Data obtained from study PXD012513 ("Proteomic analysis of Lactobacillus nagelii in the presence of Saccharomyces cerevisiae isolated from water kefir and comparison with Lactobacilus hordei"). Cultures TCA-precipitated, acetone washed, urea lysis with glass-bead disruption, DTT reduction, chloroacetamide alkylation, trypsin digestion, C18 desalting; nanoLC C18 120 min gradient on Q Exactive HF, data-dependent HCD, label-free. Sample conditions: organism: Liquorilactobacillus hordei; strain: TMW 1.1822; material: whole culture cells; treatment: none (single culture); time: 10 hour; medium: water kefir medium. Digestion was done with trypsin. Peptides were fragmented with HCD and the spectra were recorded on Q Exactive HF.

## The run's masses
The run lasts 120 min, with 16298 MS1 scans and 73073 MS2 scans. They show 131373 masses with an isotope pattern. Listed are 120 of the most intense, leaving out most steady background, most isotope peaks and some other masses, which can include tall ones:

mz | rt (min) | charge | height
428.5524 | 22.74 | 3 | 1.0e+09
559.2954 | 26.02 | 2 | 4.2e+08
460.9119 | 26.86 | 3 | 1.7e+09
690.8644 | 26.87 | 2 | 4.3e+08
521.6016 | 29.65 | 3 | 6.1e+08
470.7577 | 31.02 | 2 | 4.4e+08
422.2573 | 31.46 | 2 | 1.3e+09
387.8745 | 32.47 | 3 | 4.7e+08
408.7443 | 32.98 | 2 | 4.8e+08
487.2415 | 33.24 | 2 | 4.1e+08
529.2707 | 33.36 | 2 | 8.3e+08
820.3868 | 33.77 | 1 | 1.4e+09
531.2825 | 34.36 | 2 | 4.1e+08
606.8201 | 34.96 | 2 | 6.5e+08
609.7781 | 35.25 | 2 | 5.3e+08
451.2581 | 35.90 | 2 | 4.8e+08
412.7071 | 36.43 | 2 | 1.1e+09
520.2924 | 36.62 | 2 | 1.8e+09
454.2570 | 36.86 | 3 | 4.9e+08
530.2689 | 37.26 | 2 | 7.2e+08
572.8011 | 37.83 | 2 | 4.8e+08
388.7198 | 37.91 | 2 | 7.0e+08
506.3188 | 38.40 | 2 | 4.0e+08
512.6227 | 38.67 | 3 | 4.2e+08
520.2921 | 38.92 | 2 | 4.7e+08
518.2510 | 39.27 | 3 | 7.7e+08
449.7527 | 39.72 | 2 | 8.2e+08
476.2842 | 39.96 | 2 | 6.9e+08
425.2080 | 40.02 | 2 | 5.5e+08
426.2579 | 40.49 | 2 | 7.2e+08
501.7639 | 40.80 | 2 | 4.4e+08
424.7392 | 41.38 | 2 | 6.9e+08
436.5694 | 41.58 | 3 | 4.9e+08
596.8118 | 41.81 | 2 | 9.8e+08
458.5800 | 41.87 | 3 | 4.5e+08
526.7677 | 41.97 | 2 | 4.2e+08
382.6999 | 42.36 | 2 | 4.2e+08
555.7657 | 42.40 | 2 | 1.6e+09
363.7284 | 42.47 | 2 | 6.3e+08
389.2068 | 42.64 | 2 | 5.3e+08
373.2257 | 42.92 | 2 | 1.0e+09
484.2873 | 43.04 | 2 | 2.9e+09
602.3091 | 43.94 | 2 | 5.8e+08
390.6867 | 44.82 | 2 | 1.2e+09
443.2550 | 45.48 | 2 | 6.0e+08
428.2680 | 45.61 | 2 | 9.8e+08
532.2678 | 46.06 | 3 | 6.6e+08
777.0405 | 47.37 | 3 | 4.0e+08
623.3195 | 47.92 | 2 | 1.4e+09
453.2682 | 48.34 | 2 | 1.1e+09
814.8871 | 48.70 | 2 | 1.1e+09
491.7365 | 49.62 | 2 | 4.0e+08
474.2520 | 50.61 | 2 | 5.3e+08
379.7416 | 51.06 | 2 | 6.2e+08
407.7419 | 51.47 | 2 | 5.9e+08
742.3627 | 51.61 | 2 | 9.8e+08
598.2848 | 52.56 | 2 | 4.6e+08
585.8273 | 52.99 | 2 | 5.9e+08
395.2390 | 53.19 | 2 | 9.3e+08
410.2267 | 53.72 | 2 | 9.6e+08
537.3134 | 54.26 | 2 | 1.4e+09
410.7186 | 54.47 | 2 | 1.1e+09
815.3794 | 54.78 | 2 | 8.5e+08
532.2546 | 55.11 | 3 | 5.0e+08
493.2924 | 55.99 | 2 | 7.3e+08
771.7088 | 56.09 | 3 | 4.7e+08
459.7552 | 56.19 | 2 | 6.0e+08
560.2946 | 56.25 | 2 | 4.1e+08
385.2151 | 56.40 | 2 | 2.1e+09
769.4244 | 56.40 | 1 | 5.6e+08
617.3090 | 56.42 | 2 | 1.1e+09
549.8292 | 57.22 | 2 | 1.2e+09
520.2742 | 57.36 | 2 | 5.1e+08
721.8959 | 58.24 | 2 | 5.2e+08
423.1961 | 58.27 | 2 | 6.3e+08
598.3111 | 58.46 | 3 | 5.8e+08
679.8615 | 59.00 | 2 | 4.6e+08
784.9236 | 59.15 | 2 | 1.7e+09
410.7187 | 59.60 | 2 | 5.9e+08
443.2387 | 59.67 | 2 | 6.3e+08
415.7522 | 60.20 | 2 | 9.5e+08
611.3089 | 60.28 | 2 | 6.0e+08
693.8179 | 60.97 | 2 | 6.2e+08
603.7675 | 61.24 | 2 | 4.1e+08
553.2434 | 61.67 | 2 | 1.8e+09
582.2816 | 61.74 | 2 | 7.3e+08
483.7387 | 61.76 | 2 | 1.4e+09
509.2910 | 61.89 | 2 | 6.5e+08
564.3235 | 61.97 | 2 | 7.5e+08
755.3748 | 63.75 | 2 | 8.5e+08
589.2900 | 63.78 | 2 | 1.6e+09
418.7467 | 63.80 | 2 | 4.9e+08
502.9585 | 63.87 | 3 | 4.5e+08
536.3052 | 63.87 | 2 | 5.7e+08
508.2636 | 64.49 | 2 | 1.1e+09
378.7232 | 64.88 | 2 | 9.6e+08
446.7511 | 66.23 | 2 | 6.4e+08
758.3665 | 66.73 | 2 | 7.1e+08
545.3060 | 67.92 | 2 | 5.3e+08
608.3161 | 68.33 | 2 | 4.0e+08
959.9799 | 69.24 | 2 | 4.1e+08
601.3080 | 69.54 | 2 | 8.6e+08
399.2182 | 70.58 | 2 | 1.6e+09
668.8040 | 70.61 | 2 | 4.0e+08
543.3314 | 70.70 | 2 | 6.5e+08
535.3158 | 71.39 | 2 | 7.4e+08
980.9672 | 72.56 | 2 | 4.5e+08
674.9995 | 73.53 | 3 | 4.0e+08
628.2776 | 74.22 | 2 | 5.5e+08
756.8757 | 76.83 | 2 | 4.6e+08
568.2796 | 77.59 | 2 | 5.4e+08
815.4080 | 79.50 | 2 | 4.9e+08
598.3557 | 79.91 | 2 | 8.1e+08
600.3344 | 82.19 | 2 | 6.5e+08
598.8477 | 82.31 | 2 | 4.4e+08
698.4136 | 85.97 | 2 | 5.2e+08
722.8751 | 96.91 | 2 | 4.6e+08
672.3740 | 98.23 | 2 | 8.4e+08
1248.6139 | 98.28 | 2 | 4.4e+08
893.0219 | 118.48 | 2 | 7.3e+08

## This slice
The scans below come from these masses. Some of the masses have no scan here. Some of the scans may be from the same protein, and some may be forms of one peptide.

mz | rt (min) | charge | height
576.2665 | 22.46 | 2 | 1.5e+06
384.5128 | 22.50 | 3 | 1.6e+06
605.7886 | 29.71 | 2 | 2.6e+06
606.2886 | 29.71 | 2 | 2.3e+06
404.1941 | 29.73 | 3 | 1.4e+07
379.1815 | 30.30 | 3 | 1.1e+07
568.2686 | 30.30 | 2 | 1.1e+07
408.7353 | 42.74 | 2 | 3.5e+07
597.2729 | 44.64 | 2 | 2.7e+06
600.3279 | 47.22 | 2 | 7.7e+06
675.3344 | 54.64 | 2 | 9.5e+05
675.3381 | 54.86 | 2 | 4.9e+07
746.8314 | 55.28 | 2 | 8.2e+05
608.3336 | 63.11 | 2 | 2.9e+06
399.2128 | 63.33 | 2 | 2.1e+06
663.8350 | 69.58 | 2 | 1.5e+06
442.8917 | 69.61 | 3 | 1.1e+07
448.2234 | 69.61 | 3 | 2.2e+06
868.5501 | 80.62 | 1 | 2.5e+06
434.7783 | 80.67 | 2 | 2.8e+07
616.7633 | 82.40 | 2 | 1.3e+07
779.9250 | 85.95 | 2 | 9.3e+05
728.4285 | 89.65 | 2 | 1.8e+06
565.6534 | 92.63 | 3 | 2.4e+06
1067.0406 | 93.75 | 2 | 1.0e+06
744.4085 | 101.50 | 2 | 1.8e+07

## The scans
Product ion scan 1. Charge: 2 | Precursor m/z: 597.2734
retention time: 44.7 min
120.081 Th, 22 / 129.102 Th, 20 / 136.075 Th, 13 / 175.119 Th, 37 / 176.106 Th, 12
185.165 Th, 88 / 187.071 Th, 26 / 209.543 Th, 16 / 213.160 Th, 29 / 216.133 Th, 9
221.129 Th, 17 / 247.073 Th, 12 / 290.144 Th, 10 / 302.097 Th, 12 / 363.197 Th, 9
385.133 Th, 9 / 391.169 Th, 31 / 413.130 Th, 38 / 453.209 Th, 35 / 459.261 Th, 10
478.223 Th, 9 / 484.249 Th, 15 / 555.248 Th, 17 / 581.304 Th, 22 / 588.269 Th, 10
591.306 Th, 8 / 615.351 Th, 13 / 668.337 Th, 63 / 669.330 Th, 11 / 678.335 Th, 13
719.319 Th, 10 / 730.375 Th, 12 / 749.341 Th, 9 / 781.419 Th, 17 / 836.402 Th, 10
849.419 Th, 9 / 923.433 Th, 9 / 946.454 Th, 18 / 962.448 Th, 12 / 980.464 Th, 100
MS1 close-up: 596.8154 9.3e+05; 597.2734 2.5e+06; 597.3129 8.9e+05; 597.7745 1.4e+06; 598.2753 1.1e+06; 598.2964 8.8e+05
Possible identities:
#1 [Gln->pyro-Glu]-QDGEISKYDR (prob. 0.99)
From: DUF1934 domain-containing protein (BSQ49_02475, A0A3S6QSC4, Liquorilactobacillus hordei)
Fragment assignments: 668.337: y5 | 413.130: b4 | 175.119: y1 | 453.209: y3 | 581.304: y4 | 781.419: y6 | 484.249: y8²⁺ | 136.075: imm(Y) | 302.097: DGE internal | 290.144: y2 | 588.269: precursor-H2O²⁺ | 385.133: a4

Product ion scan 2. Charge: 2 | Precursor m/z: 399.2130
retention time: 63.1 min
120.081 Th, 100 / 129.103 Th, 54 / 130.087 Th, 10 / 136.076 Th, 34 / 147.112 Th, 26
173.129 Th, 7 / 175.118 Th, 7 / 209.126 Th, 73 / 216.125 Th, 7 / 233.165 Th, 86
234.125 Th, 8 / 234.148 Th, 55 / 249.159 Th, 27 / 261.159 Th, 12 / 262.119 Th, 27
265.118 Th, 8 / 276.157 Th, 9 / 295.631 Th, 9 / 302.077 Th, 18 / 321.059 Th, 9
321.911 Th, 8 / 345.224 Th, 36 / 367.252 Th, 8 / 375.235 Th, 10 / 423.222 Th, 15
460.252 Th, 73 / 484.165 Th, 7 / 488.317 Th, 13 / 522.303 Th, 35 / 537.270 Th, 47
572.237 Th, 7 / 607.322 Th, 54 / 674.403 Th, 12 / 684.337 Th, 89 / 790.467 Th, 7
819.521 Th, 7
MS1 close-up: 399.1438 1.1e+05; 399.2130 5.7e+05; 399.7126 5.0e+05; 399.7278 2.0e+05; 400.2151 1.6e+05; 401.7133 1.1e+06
Possible identities:
#1 LFFGGEK (prob. 0.55)
#2 other (prob. 0.45)
From: Probable RNA exonuclease NGL3 (NGL3, Q03210, Saccharomyces cerevisiae), if the peptide is right
Fragment assignments: 120.081: imm(F) | 684.337: y6 | 233.165: a2 | 129.103: y1-H2O | 537.270: y5 | 262.119: FGG internal | 147.112: y1 | 261.159: b2 | 130.087: y1-NH3 | 276.157: y2

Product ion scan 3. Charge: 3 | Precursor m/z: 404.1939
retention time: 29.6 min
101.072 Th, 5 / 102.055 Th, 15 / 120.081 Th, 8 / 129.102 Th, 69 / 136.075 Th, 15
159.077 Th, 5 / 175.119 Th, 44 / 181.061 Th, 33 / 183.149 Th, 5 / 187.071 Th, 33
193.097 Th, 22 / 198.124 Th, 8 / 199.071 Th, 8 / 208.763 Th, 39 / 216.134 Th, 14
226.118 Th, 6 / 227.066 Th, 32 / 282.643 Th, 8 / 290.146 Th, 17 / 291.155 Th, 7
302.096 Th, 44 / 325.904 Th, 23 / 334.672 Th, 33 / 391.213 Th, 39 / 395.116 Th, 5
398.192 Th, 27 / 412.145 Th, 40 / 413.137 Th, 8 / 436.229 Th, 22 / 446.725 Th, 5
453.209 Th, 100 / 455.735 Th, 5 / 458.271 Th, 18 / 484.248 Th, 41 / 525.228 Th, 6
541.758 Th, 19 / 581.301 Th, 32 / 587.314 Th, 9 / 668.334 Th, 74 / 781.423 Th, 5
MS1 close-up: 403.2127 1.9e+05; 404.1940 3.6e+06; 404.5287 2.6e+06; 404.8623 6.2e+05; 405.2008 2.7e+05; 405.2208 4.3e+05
Relative to scan 1, this peptide measures about 17.03 Da heavier. Shared peaks include scan 1's y1, y2, y3, y4, y5, y6 and y8²⁺.
Possible identities:
#1 QDGEISKYDR (prob. 0.99)
From: DUF1934 domain-containing protein (BSQ49_02475, A0A3S6QSC4, Liquorilactobacillus hordei)
Fragment assignments: 453.209: y3 | 668.334: y5 | 302.096: DGE internal | 175.119: y1 | 484.248: y8²⁺ | 412.145: b4-H2O | 391.213: y6²⁺ | 187.071: GE internal | 334.672: y5²⁺ | 227.066: b2-NH3 | 581.301: y4 | 398.192: precursor-H2O³⁺ | 541.758: y9²⁺ | 290.146: y2 | 102.055: imm(E) | 136.075: imm(Y) | 216.134: SK internal | 198.124: SK-H2O internal | 282.643: y4-NH3²⁺ | 291.155: y4²⁺ | 525.228: b5-H2O | 455.735: y7²⁺ | 159.077: GE-CO internal | 446.725: y7-H2O²⁺ | 101.072: a1 | 781.423: y6

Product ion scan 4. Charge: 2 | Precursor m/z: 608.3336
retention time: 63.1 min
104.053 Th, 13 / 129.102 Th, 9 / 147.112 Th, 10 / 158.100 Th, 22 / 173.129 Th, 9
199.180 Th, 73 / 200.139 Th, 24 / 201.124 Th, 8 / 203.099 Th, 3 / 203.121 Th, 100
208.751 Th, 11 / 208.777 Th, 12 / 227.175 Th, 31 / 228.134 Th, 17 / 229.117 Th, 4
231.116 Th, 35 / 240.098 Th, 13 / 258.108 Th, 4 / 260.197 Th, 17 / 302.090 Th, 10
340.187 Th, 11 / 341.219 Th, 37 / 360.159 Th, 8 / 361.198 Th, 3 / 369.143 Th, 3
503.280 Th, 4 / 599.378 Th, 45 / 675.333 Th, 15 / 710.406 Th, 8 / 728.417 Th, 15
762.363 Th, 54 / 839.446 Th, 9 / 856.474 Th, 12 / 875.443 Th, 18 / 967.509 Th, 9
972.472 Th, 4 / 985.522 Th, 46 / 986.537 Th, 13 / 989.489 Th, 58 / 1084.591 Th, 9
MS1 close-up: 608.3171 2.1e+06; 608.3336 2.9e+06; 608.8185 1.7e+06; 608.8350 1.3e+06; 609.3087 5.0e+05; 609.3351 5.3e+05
Possible identities:
#1 LINISGDNEIK (prob. 0.99)
From: DUF4097 domain-containing protein (BSQ49_03745, A0A3S6QN79, Liquorilactobacillus hordei)
Fragment assignments: 199.180: a2 | 989.489: y9 | 762.363: y7 | 341.219: b3 | 227.175: b2 | 875.443: y8 | 260.197: y2 | 675.333: y6 | 147.112: y1 | 129.102: y1-H2O | 503.280: y4
Likely also present: MVEQEPLELK, 2+, precursor 608.32. Ions: 231.116: b2 | 360.159: b3 | 599.378: y5 | 728.417: y6 | 856.474: y7 | 985.522: y8 | 1084.591: y9

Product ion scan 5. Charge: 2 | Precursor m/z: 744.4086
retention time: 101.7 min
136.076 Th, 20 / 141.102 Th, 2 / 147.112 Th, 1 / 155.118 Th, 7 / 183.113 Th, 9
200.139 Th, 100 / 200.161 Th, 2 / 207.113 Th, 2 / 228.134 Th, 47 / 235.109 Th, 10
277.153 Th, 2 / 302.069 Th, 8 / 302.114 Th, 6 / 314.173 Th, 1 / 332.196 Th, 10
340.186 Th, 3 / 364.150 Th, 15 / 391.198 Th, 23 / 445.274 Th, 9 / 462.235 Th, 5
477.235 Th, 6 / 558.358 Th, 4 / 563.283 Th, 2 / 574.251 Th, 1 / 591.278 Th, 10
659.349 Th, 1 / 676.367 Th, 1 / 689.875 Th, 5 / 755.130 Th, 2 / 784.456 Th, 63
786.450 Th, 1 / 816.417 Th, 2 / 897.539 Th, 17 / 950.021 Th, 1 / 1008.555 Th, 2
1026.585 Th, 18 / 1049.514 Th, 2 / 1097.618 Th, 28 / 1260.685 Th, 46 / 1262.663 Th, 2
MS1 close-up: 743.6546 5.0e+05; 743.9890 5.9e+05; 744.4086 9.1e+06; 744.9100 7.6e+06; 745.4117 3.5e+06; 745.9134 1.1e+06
Possible identities:
#1 NIYAELPEIIGGAK (prob. 0.99)
From: Ornithine cyclodeaminase (BSQ49_12325, A0A3Q8CF25, Liquorilactobacillus hordei)
Fragment assignments: 200.139: a2 | 784.456: y8 | 228.134: b2 | 1260.685: y12 | 1097.618: y11 | 391.198: b3 | 136.076: imm(Y) | 1026.585: y10 | 897.539: y9 | 364.150: YAE internal | 332.196: y4 | 591.278: b5 | 235.109: YA internal | 445.274: y5 | 477.235: IYAE internal | 462.235: b4 | 558.358: y6 | 340.186: ELP internal | 207.113: YA-CO internal | 563.283: a5 | 277.153: IY internal | 574.251: b5-NH3 | 147.112: y1 | 314.173: AEL internal

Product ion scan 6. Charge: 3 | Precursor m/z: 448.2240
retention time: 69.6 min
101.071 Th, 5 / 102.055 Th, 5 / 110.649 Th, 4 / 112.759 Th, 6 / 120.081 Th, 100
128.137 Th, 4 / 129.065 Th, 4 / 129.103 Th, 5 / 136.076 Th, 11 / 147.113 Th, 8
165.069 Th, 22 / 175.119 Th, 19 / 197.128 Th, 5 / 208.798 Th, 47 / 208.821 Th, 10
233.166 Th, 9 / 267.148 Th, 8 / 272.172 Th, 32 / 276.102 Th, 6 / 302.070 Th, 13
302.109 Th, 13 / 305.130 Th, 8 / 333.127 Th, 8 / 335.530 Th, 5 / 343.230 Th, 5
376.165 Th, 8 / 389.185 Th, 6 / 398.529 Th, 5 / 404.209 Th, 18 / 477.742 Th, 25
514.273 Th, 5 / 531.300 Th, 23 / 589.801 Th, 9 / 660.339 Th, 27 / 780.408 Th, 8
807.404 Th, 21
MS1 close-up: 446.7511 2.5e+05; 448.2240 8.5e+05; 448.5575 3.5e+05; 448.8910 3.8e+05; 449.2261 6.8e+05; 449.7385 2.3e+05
Possible identities:
#1 M[Oxidation]QLFFENNKR (prob. 0.99)
From: DUF1934 domain-containing protein (BSQ49_02475, A0A3S6QSC4, Liquorilactobacillus hordei)
Fragment assignments: 120.081: imm(F) | 660.339: y5 | 477.742: y7²⁺ | 531.300: y4 | 807.404: y6 | 175.119: y1 | 404.209: y6²⁺ | 589.801: y9-NH3²⁺ | 276.102: b2 | 389.185: b3 | 101.071: imm(Q) | 514.273: y4-NH3 | 102.055: imm(E)

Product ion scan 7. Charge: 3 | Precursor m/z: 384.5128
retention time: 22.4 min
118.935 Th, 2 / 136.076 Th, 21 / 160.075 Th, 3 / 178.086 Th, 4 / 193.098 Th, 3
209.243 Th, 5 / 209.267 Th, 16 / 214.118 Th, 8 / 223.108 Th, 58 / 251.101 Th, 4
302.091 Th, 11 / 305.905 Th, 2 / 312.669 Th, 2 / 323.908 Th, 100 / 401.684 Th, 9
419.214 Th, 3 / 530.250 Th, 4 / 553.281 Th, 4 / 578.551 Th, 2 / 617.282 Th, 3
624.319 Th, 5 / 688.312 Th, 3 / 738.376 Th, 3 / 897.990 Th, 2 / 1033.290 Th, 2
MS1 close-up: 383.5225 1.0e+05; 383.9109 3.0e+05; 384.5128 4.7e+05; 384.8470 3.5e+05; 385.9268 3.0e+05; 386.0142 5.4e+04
Possible identities:
#1 SYVNASHAM[Oxidation]R (prob. 0.99)
From: 6-carboxy-5,6,7,8-tetrahydropterin synthase (BSQ49_04455, A0A3S6QPC4, Liquorilactobacillus hordei)
Fragment assignments: 223.108: a2 | 136.076: imm(Y) | 401.684: y7²⁺ | 624.319: y6-CH4SO | 530.250: y4 | 251.101: b2 | 553.281: y5-CH4SO | 617.282: y5 | 688.312: y6

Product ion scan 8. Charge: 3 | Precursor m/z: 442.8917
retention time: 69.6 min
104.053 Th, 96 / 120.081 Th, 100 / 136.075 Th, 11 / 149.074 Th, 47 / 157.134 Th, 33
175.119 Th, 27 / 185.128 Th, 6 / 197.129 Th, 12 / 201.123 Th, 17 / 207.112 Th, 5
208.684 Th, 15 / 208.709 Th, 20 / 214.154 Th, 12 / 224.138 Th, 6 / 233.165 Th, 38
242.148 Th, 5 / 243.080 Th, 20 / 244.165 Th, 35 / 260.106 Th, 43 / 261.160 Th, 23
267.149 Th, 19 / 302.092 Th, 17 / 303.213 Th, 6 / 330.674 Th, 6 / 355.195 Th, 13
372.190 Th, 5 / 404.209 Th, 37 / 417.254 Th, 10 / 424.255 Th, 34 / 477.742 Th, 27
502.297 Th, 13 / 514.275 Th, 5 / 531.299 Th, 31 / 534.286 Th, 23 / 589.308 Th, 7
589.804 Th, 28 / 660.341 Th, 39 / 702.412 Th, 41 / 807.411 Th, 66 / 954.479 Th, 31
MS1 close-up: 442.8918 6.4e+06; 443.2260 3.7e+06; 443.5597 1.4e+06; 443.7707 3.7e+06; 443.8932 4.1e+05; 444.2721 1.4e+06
Against scan 6, this peptide measures about 16.00 Da lighter. Shared peaks include that scan's y1, y4, y5, y6, y6²⁺ and y7²⁺. Moved by the same mass: scan 6's b2 to 260.106.
Possible identities:
#1 MQLFFENNKR (prob. 0.99)
From: DUF1934 domain-containing protein (BSQ49_02475, A0A3S6QSC4, Liquorilactobacillus hordei)
Fragment assignments: 120.081: imm(F) | 104.053: imm(M) | 807.411: y6 | 260.106: b2 | 660.341: y5 | 233.165: LF-CO internal | 404.209: y6²⁺ | 954.479: y7 | 531.299: y4 | 589.804: y9-NH3²⁺ | 175.119: y1 | 477.742: y7²⁺ | 261.160: LF internal | 534.286: y8²⁺ | 243.080: b2-NH3 | 214.154: QL-CO internal | 417.254: y3 | 589.308: y9-H2O²⁺ | 303.213: y2 | 330.674: y5²⁺ | 514.275: y4-NH3 | 242.148: QL internal

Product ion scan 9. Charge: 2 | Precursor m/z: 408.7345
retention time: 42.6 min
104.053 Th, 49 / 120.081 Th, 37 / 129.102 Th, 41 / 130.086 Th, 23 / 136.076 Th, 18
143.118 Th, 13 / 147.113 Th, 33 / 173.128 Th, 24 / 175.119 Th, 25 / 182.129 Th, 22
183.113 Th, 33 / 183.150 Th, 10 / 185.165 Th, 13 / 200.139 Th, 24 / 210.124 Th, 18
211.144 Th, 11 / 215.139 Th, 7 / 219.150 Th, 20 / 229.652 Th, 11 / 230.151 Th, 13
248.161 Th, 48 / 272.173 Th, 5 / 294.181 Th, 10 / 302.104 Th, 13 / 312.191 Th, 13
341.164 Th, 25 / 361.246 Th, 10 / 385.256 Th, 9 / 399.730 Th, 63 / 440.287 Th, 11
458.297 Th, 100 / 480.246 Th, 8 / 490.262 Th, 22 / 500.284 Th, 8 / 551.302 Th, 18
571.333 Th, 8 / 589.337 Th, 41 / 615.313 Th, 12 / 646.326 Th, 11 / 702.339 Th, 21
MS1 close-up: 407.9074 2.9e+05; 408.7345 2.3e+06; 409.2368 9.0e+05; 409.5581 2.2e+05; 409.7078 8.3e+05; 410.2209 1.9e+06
Possible identities:
#1 QVMPLTK (prob. 0.99)
From: Ornithine cyclodeaminase (BSQ49_12325, A0A3Q8CF25, Liquorilactobacillus hordei)
Fragment assignments: 458.297: y4 | 399.730: precursor-H2O²⁺ | 104.053: imm(M) | 248.161: y2 | 589.337: y5 | 129.102: y1-H2O | 147.113: y1 | 341.164: b3-H2O | 200.139: a2 | 130.086: y1-NH3 | 551.302: b5-H2O | 210.124: b2-H2O | 312.191: PLT internal | 230.151: y2-H2O | 229.652: y4²⁺ | 211.144: PL internal | 440.287: y4-H2O | 294.181: PLT-H2O internal | 361.246: y3 | 183.150: PL-CO internal | 215.139: LT internal

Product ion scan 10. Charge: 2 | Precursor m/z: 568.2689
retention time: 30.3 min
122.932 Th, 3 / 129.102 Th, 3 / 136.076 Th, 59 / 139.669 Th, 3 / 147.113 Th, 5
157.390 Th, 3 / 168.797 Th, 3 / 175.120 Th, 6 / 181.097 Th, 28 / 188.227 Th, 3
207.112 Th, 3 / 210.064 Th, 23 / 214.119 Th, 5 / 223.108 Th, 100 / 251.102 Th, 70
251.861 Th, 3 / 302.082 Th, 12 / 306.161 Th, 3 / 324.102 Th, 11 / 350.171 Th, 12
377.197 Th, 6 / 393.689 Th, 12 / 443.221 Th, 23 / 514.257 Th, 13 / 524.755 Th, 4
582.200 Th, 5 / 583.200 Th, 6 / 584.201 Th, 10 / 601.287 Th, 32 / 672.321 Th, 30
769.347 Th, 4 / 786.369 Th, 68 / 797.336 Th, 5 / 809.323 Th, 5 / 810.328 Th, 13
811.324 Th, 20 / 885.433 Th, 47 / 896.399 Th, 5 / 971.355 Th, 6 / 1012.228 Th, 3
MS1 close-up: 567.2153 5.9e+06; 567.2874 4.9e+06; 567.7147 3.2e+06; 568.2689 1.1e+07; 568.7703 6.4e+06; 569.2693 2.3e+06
Relative to scan 7, this peptide measures about 15.99 Da lighter. Recurring here: scan 7's b2. Shifted by that mass, divided by the ion's charge: that scan's y4 to 514.257, y5 to 601.287, y6 to 672.321, y7²⁺ to 393.689.
Possible identities:
#1 SYVNASHAMR (prob. 0.99)
From: 6-carboxy-5,6,7,8-tetrahydropterin synthase (BSQ49_04455, A0A3S6QPC4, Liquorilactobacillus hordei)
Fragment assignments: 223.108: a2 | 251.102: b2 | 786.369: y7 | 136.076: imm(Y) | 885.433: y8 | 601.287: y5 | 672.321: y6 | 443.221: y8²⁺ | 514.257: y4 | 350.171: b3 | 393.689: y7²⁺ | 377.197: y3 | 175.120: y1 | 214.119: VN internal | 524.755: y9²⁺ | 769.347: y7-NH3 | 306.161: y2

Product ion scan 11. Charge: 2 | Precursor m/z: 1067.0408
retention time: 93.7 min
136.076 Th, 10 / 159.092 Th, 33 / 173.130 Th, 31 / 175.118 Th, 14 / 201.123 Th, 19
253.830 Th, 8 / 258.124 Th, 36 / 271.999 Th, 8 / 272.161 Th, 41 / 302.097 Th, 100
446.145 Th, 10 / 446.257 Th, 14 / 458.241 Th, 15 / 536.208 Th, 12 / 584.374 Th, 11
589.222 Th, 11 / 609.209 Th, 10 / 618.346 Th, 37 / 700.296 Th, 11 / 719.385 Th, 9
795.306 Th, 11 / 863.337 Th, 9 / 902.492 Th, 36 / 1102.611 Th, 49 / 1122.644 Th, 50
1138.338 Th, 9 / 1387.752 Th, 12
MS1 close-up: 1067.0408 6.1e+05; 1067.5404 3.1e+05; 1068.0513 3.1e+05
Possible identities:
#1 ISVNDTDGDISIGNLTAGELK at M+1 (prob. 0.90)
From: DUF4097 domain-containing protein (BSQ49_03745, A0A3S6QN79, Liquorilactobacillus hordei)
Fragment assignments: 1102.611: y11 | 618.346: y6 | 902.492: y9 | 173.130: a2 | 201.123: b2 | 446.257: y4 | 1387.752: y14

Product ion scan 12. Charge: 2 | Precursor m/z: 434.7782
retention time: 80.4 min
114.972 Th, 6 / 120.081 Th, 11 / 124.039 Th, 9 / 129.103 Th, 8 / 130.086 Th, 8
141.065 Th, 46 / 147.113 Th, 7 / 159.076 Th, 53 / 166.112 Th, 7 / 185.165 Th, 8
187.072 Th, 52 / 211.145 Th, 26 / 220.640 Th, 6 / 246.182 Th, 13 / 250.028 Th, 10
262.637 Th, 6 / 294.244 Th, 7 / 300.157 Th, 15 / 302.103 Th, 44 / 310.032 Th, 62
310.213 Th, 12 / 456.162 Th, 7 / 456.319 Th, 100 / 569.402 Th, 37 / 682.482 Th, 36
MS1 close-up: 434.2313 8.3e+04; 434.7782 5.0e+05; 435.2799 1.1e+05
Possible identities:
#1 GELLPLVK (prob. 0.99)
From: Ornithine cyclodeaminase (BSQ49_12325, A0A3Q8CF25, Liquorilactobacillus hordei)
Fragment assignments: 456.319: y4 | 159.076: a2 | 187.072: b2 | 569.402: y5 | 682.482: y6 | 211.145: LP internal | 300.157: b3 | 246.182: y2 | 310.213: PLV internal | 130.086: y1-NH3 | 129.103: y1-H2O | 147.113: y1

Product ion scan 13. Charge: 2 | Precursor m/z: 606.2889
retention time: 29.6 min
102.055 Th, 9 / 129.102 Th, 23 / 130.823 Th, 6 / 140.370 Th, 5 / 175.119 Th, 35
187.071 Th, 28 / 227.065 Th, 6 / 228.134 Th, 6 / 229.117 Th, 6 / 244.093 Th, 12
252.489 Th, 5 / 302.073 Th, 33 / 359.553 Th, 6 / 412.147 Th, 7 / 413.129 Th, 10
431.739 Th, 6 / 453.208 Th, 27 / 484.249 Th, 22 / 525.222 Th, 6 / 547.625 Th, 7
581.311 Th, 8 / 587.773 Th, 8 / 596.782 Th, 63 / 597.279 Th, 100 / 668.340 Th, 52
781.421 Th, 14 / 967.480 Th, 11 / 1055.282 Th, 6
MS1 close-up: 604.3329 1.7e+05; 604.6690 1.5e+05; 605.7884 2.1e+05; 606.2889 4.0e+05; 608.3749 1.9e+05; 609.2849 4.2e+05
Possible identities:
#1 QDGEISKYDR at M+1 (prob. 0.99)
From: DUF1934 domain-containing protein (BSQ49_02475, A0A3S6QSC4, Liquorilactobacillus hordei)
Fragment assignments: 597.279: precursor-NH3²⁺ | 596.782: precursor-H2O²⁺ | 668.340: y5 | 175.119: y1 | 187.071: GE internal | 453.208: y3 | 484.249: y8²⁺ | 781.421: y6 | 244.093: b2 | 967.480: y8 | 413.129: b4-NH3 | 102.055: imm(E) | 581.311: y4 | 412.147: b4-H2O | 525.222: b5-H2O | 227.065: b2-NH3

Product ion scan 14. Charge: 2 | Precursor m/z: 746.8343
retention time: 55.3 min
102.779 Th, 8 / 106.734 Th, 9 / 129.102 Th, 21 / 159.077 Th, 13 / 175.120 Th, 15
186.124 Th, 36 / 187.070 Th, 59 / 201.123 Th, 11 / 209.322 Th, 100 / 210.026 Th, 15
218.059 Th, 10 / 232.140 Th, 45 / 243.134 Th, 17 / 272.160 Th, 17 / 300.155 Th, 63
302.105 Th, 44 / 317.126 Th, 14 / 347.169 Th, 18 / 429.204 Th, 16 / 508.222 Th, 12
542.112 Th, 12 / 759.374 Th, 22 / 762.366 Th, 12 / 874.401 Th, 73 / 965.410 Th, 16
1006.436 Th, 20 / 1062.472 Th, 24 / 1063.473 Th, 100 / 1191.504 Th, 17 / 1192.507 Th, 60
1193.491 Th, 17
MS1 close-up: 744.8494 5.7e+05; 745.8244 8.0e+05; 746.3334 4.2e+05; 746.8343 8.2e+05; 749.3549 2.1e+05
Possible identities: no confident match

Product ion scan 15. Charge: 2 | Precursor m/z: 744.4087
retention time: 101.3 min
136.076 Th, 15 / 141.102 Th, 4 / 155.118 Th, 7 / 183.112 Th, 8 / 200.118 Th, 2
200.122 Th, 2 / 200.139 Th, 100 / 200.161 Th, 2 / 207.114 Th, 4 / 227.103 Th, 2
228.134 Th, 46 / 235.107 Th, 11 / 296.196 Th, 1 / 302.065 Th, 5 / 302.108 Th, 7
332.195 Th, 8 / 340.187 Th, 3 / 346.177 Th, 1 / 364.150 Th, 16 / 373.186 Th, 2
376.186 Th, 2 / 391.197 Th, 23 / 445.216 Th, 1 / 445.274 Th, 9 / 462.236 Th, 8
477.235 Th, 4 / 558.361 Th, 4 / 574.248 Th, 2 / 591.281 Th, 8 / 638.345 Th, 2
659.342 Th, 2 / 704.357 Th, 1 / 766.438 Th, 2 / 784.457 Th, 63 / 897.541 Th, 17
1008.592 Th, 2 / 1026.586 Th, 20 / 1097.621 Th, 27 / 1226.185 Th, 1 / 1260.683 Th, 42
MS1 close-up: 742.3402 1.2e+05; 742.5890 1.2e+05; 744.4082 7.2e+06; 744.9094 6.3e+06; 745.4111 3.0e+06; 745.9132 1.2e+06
Same precursor as scan 5 and at about the same time. The peaks in common include scan 5's y4, y5, y6, y8, y9, y10, y11 and y12.
Possible identities:
#1 NIYAELPEIIGGAK (prob. 0.99)
From: Ornithine cyclodeaminase (BSQ49_12325, A0A3Q8CF25, Liquorilactobacillus hordei)
Fragment assignments: 200.139: a2 | 784.457: y8 | 228.134: b2 | 1260.683: y12 | 1097.621: y11 | 391.197: b3 | 1026.586: y10 | 897.541: y9 | 364.150: YAE internal | 136.076: imm(Y) | 235.107: YA internal | 445.274: y5 | 462.236: b4 | 332.195: y4 | 591.281: b5 | 477.235: IYAE internal | 207.114: YA-CO internal | 558.361: y6 | 340.187: ELP internal | 373.186: b3-H2O | 574.248: b5-NH3 | 227.103: PE internal | 704.357: b6

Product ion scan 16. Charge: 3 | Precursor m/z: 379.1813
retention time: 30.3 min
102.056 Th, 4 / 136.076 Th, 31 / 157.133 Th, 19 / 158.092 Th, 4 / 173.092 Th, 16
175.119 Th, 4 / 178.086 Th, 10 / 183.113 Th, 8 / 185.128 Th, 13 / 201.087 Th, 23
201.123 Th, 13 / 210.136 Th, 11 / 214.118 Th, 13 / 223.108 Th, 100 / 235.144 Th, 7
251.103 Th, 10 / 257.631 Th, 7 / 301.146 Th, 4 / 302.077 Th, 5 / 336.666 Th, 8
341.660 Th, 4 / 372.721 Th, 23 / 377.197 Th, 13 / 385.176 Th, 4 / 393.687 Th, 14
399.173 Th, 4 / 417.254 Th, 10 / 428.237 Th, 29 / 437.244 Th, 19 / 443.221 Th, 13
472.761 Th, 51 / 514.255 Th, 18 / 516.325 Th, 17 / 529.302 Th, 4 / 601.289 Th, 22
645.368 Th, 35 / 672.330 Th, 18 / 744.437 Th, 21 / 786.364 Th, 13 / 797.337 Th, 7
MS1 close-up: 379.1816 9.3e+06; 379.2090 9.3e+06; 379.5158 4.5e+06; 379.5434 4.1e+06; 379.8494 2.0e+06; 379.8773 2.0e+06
The same neutral mass as scan 10, in a different charge state and at about the same time. Shared peaks include scan 10's y1, y3, y4, y5, y6, y7, y7²⁺ and y8²⁺.
Possible identities:
#1 SYVNASHAMR (prob. 0.99)
From: 6-carboxy-5,6,7,8-tetrahydropterin synthase (BSQ49_04455, A0A3S6QPC4, Liquorilactobacillus hordei)
Fragment assignments: 223.108: a2 | 136.076: imm(Y) | 601.289: y5 | 672.330: y6 | 514.255: y4 | 393.687: y7²⁺ | 214.118: VN internal | 377.197: y3 | 443.221: y8²⁺ | 786.364: y7 | 251.103: b2 | 336.666: y6²⁺ | 257.631: y4²⁺ | 301.146: y5²⁺ | 158.092: y1-NH3 | 385.176: y7-NH3²⁺ | 175.119: y1

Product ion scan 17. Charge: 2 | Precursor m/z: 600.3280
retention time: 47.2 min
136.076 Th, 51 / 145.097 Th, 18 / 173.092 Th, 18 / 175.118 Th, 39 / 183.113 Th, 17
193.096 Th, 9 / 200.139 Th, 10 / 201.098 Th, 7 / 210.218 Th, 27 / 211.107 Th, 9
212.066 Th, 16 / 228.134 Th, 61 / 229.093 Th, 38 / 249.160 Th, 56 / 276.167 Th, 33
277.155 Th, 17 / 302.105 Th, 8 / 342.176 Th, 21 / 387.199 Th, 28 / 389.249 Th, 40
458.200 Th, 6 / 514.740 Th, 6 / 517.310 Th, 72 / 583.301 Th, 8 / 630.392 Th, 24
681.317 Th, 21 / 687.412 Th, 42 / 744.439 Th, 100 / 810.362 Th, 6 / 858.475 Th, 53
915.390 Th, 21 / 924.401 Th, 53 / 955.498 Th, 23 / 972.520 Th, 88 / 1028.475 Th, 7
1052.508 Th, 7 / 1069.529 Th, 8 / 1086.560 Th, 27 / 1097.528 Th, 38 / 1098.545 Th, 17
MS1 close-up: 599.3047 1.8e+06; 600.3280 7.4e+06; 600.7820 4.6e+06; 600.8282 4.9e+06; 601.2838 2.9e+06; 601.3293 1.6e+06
Possible identities:
#1 INNNGGIQLTR (prob. 0.99)
From: DUF1934 domain-containing protein (BSQ49_02475, A0A3S6QSC4, Liquorilactobacillus hordei)
Fragment assignments: 744.439: y7 | 972.520: y9 | 517.310: y4 | 228.134: b2 | 858.475: y8 | 687.412: y6 | 389.249: y3 | 175.118: y1 | 229.093: NN internal | 276.167: y2 | 1086.560: y10 | 630.392: y5 | 955.498: y9-NH3 | 342.176: b3 | 200.139: a2 | 211.107: b2-NH3 | 1069.529: y10-NH3 | 201.098: NN-CO internal

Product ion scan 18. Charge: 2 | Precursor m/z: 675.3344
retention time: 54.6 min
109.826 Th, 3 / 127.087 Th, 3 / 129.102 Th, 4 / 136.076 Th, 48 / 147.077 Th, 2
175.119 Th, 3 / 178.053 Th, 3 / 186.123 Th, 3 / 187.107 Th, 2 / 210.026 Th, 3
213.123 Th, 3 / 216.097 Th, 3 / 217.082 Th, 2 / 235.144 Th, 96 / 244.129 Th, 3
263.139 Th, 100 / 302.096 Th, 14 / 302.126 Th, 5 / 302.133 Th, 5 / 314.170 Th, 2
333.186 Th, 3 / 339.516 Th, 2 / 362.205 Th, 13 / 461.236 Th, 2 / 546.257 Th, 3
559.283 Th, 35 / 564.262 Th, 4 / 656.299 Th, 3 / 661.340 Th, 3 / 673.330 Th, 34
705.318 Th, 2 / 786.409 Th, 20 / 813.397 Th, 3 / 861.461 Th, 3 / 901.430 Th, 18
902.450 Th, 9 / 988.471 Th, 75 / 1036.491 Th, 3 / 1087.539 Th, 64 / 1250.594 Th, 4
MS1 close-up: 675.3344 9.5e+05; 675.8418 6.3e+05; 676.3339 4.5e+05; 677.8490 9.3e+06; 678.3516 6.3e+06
Possible identities:
#1 VYVSDINPEASR (prob. 0.90)
From: Ornithine cyclodeaminase (BSQ49_12325, A0A3Q8CF25, Liquorilactobacillus hordei)
Fragment assignments: 263.139: b2 | 235.144: a2 | 988.471: y9 | 1087.539: y10 | 136.076: imm(Y) | 559.283: y5 | 673.330: y6 | 786.409: y7 | 901.430: y8 | 362.205: b3 | 302.133: VSD internal | 564.262: b5 | 1250.594: y11 | 656.299: y6-NH3 | 546.257: b5-H2O | 333.186: y3 | 175.119: y1 | 187.107: VS internal

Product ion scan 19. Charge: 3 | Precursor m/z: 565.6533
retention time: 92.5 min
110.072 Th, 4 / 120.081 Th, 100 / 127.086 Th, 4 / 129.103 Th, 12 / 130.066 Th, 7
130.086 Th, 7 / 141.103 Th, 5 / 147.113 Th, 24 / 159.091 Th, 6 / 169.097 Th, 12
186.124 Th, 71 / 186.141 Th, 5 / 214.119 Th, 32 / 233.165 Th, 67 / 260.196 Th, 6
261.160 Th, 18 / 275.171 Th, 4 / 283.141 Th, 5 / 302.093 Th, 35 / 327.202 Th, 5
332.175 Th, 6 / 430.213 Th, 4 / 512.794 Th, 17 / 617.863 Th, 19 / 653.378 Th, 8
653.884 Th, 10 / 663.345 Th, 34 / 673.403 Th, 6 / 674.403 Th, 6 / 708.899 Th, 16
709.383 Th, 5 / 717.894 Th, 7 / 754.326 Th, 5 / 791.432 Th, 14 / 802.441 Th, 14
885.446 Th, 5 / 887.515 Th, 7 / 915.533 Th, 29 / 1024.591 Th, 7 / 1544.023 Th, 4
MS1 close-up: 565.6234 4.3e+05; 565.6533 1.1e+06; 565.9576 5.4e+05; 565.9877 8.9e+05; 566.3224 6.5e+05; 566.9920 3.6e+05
Possible identities:
#1 LFEAPLHEINASLIK (prob. 0.99)
From: 6-carboxy-5,6,7,8-tetrahydropterin synthase (BSQ49_04455, A0A3S6QPC4, Liquorilactobacillus hordei)
Fragment assignments: 120.081: imm(F) | 233.165: a2 | 147.113: y1 | 617.863: y11²⁺ | 261.160: b2 | 512.794: y9²⁺ | 708.899: y13-H2O²⁺ | 791.432: y14²⁺ | 169.097: AP internal | 129.103: y1-H2O | 653.884: y12²⁺+i | 653.378: y12²⁺ | 130.086: y1-NH3 | 1024.591: y9 | 887.515: y8 | 717.894: y13²⁺ | 260.196: y2 | 141.103: AP-CO internal | 709.383: b13-H2O²⁺ | 110.072: imm(H)

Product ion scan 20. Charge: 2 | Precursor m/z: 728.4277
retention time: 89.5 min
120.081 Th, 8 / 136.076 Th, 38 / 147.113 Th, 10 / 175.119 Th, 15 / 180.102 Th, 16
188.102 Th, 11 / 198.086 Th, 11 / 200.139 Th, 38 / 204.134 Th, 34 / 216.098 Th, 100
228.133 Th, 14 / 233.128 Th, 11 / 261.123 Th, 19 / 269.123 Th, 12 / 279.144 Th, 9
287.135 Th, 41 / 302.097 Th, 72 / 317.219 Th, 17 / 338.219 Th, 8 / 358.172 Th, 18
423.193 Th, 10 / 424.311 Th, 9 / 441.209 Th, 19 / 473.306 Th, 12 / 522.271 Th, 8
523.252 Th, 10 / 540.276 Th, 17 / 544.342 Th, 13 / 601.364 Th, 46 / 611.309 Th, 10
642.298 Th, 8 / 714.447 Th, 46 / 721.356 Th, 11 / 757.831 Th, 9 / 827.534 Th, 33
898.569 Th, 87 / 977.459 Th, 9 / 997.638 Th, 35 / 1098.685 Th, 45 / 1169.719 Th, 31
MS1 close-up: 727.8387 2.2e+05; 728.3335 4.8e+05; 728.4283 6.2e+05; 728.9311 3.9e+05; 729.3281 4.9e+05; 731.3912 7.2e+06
Possible identities:
#1 NTAATVAIIGAGVIGK (prob. 0.99)
From: Ornithine cyclodeaminase (BSQ49_12325, A0A3Q8CF25, Liquorilactobacillus hordei)
Fragment assignments: 216.098: b2 | 898.569: y10 | 601.364: y7 | 714.447: y8 | 1098.685: y12 | 287.135: b3 | 997.638: y11 | 204.134: y2 | 827.534: y9 | 1169.719: y13 | 441.209: b5-H2O | 358.172: b4 | 317.219: y3 | 540.276: b6-H2O | 228.133: AGV internal | 544.342: y6 | 473.306: y5 | 269.123: b3-H2O | 188.102: a2 | 198.086: b2-H2O | 147.113: y1 | 611.309: b7-H2O

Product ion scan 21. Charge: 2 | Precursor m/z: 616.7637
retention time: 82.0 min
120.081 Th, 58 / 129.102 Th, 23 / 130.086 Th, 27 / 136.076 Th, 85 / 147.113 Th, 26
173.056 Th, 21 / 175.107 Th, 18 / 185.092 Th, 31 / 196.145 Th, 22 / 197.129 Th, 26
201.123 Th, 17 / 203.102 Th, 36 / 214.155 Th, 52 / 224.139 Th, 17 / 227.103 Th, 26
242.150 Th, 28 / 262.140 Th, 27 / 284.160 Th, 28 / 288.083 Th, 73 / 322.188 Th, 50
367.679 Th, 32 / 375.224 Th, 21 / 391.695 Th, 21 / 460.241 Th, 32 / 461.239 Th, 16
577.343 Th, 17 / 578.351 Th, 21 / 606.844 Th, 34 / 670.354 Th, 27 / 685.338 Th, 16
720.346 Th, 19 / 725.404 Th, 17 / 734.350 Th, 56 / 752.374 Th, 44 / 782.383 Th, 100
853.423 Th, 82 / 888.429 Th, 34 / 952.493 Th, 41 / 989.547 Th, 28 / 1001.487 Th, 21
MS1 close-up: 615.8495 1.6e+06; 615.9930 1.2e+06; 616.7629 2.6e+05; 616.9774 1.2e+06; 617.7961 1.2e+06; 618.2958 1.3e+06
Possible identities:
#1 DGDYPTFDFR (prob. 0.99)
From: Ornithine cyclodeaminase (BSQ49_12325, A0A3Q8CF25, Liquorilactobacillus hordei)
Fragment assignments: 782.383: y6 | 136.076: imm(Y) | 288.083: b3 | 120.081: imm(F) | 322.188: y2 | 173.056: b2 | 391.695: y6²⁺ | 685.338: y5

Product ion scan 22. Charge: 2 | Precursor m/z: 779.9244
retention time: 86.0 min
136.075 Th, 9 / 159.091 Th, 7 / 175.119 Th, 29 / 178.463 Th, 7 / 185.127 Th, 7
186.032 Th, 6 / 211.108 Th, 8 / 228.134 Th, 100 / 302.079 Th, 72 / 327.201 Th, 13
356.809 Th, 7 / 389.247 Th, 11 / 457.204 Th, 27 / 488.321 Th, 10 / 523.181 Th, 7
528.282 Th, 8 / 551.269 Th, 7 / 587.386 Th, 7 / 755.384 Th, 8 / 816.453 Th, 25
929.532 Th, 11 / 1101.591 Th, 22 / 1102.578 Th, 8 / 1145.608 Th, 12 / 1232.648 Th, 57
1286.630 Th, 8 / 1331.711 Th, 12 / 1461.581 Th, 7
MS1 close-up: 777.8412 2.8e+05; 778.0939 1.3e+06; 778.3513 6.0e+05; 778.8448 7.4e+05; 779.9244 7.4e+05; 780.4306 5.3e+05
Possible identities:
#1 INVSDTINDVVITR (prob. 0.99)
From: DUF4097 domain-containing protein (BSQ49_03745, A0A3S6QN79, Liquorilactobacillus hordei)
Fragment assignments: 228.134: b2 | 1232.648: y11 | 175.119: y1 | 816.453: y7 | 327.201: b3 | 1331.711: y12 | 1145.608: y10 | 929.532: y8 | 389.247: y3 | 488.321: y4 | 211.108: b2-NH3 | 587.386: y5

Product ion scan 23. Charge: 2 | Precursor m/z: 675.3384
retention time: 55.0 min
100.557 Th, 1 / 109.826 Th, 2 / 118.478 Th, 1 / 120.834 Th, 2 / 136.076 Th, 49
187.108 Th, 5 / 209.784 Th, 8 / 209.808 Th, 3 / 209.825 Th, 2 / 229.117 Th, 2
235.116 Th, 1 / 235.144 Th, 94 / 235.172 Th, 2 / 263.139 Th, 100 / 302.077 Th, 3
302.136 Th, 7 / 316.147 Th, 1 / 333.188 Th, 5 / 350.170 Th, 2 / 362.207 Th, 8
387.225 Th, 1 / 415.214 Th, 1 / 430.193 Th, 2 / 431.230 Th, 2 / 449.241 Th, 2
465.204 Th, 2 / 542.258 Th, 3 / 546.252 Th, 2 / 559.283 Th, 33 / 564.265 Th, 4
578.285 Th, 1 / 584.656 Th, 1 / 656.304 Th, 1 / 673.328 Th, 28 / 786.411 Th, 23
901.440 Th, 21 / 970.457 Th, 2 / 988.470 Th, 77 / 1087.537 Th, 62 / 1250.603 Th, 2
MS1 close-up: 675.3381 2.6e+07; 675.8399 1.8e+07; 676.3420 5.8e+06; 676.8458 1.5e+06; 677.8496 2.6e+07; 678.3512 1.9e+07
The same precursor as scan 18 and at about the same time. Recurring here: scan 18's y3, y5, y6, y7, y8, y9, y10 and y11.
Possible identities:
#1 VYVSDINPEASR (prob. 0.99)
From: Ornithine cyclodeaminase (BSQ49_12325, A0A3Q8CF25, Liquorilactobacillus hordei)
Fragment assignments: 263.139: b2 | 235.144: a2 | 988.470: y9 | 1087.537: y10 | 136.076: imm(Y) | 559.283: y5 | 673.328: y6 | 786.411: y7 | 901.440: y8 | 362.207: b3 | 302.136: VSD internal | 187.108: VS internal | 333.188: y3 | 564.265: b5 | 542.258: y5-NH3 | 1250.603: y11 | 970.457: y9-H2O | 546.252: b5-H2O | 449.241: b4 | 350.170: YVS internal | 229.117: DI internal | 431.230: b4-H2O | 430.193: SDIN internal | 656.304: y6-NH3

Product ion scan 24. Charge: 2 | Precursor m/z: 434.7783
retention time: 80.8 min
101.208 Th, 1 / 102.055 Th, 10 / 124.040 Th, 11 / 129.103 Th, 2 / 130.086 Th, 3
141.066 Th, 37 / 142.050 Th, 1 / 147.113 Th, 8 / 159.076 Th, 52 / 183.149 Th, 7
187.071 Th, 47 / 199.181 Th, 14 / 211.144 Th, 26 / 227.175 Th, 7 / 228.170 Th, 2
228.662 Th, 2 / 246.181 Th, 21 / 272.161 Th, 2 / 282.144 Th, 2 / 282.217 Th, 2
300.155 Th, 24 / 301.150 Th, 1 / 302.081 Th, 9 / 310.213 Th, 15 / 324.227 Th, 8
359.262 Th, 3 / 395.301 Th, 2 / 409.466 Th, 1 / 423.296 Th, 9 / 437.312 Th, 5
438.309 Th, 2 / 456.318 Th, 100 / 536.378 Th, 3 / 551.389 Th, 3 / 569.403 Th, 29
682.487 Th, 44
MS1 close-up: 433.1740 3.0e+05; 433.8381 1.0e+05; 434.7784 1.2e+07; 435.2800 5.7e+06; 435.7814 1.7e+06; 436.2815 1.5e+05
Same precursor as scan 12 and at about the same time. Shared peaks include scan 12's b2, b3, y1, y2, y4, y5 and y6.
Possible identities:
#1 GELLPLVK (prob. 0.99)
From: Ornithine cyclodeaminase (BSQ49_12325, A0A3Q8CF25, Liquorilactobacillus hordei)
Fragment assignments: 456.318: y4 | 159.076: a2 | 187.071: b2 | 682.487: y6 | 569.403: y5 | 211.144: LP internal | 300.155: b3 | 246.181: y2 | 310.213: PLV internal | 199.181: LL-CO internal | 102.055: imm(E) | 423.296: LPLV internal | 324.227: LLP internal | 147.113: y1 | 183.149: LP-CO internal | 227.175: LL internal | 437.312: LLPL internal | 130.086: y1-NH3 | 359.262: y3 | 129.103: y1-H2O | 228.170: y2-H2O | 272.161: a3 | 438.309: y4-H2O | 282.144: b3-H2O | 228.662: y4²⁺

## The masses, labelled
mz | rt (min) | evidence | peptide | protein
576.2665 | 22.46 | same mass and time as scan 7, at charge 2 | SYVNASHAM[Oxidation]R | 6-carboxy-5,6,7,8-tetrahydropterin synthase (A0A3S6QPC4)
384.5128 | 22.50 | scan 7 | SYVNASHAM[Oxidation]R | 6-carboxy-5,6,7,8-tetrahydropterin synthase (A0A3S6QPC4)
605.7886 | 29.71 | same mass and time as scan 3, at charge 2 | QDGEISKYDR | DUF1934 domain-containing protein (A0A3S6QSC4)
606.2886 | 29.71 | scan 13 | QDGEISKYDR at M+1 | DUF1934 domain-containing protein (A0A3S6QSC4)
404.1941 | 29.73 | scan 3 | QDGEISKYDR | DUF1934 domain-containing protein (A0A3S6QSC4)
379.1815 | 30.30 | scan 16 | SYVNASHAMR | 6-carboxy-5,6,7,8-tetrahydropterin synthase (A0A3S6QPC4)
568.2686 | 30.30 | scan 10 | SYVNASHAMR | 6-carboxy-5,6,7,8-tetrahydropterin synthase (A0A3S6QPC4)
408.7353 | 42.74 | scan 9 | QVMPLTK | Ornithine cyclodeaminase (A0A3Q8CF25)
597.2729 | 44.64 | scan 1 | [Gln->pyro-Glu]-QDGEISKYDR | DUF1934 domain-containing protein (A0A3S6QSC4)
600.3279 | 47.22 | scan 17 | INNNGGIQLTR | DUF1934 domain-containing protein (A0A3S6QSC4)
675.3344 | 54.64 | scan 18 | VYVSDINPEASR | Ornithine cyclodeaminase (A0A3Q8CF25)
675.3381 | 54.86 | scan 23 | VYVSDINPEASR | Ornithine cyclodeaminase (A0A3Q8CF25)
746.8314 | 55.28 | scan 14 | unknown | -
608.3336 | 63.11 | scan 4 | LINISGDNEIK | DUF4097 domain-containing protein (A0A3S6QN79)
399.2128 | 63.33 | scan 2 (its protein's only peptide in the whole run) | LFFGGEK (uncertain) | NGL3, if the peptide is right (rests on one peptide)
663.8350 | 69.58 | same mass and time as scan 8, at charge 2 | MQLFFENNKR | DUF1934 domain-containing protein (A0A3S6QSC4)
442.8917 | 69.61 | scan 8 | MQLFFENNKR | DUF1934 domain-containing protein (A0A3S6QSC4)
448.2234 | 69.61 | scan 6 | M[Oxidation]QLFFENNKR | DUF1934 domain-containing protein (A0A3S6QSC4)
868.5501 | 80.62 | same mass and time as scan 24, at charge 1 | GELLPLVK | Ornithine cyclodeaminase (A0A3Q8CF25)
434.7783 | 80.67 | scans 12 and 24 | GELLPLVK | Ornithine cyclodeaminase (A0A3Q8CF25)
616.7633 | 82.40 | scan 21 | DGDYPTFDFR | Ornithine cyclodeaminase (A0A3Q8CF25)
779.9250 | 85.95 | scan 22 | INVSDTINDVVITR | DUF4097 domain-containing protein (A0A3S6QN79)
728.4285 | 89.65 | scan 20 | NTAATVAIIGAGVIGK | Ornithine cyclodeaminase (A0A3Q8CF25)
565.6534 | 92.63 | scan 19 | LFEAPLHEINASLIK | 6-carboxy-5,6,7,8-tetrahydropterin synthase (A0A3S6QPC4)
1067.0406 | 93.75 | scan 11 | ISVNDTDGDISIGNLTAGELK at M+1 | DUF4097 domain-containing protein (A0A3S6QN79)
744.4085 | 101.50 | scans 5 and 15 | NIYAELPEIIGGAK | Ornithine cyclodeaminase (A0A3Q8CF25)

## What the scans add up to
- Scans 1, 3, 6, 8, 13 and 17: 3 peptides of DUF1934 domain-containing protein (BSQ49_02475, A0A3S6QSC4, Liquorilactobacillus hordei). These scans cover residues 17-26, 59-69 and 76-85 of its 143 residues.
- Scans 4, 11 and 22: 3 peptides of DUF4097 domain-containing protein (BSQ49_03745, A0A3S6QN79, Liquorilactobacillus hordei). These scans cover residues 59-72, 153-173 and 303-313 of its 313 residues.
- Scans 5, 9, 12, 15, 18, 20, 21, 23 and 24: 6 peptides of Ornithine cyclodeaminase (BSQ49_12325, A0A3Q8CF25, Liquorilactobacillus hordei). These scans cover residues 135-150, 158-176, 259-266, 274-287 and 322-331 of its 331 residues.
- Scans 7, 10, 16 and 19: 2 peptides of 6-carboxy-5,6,7,8-tetrahydropterin synthase (BSQ49_04455, A0A3S6QPC4, Liquorilactobacillus hordei). These scans cover residues 12-21 and 92-106 of its 129 residues.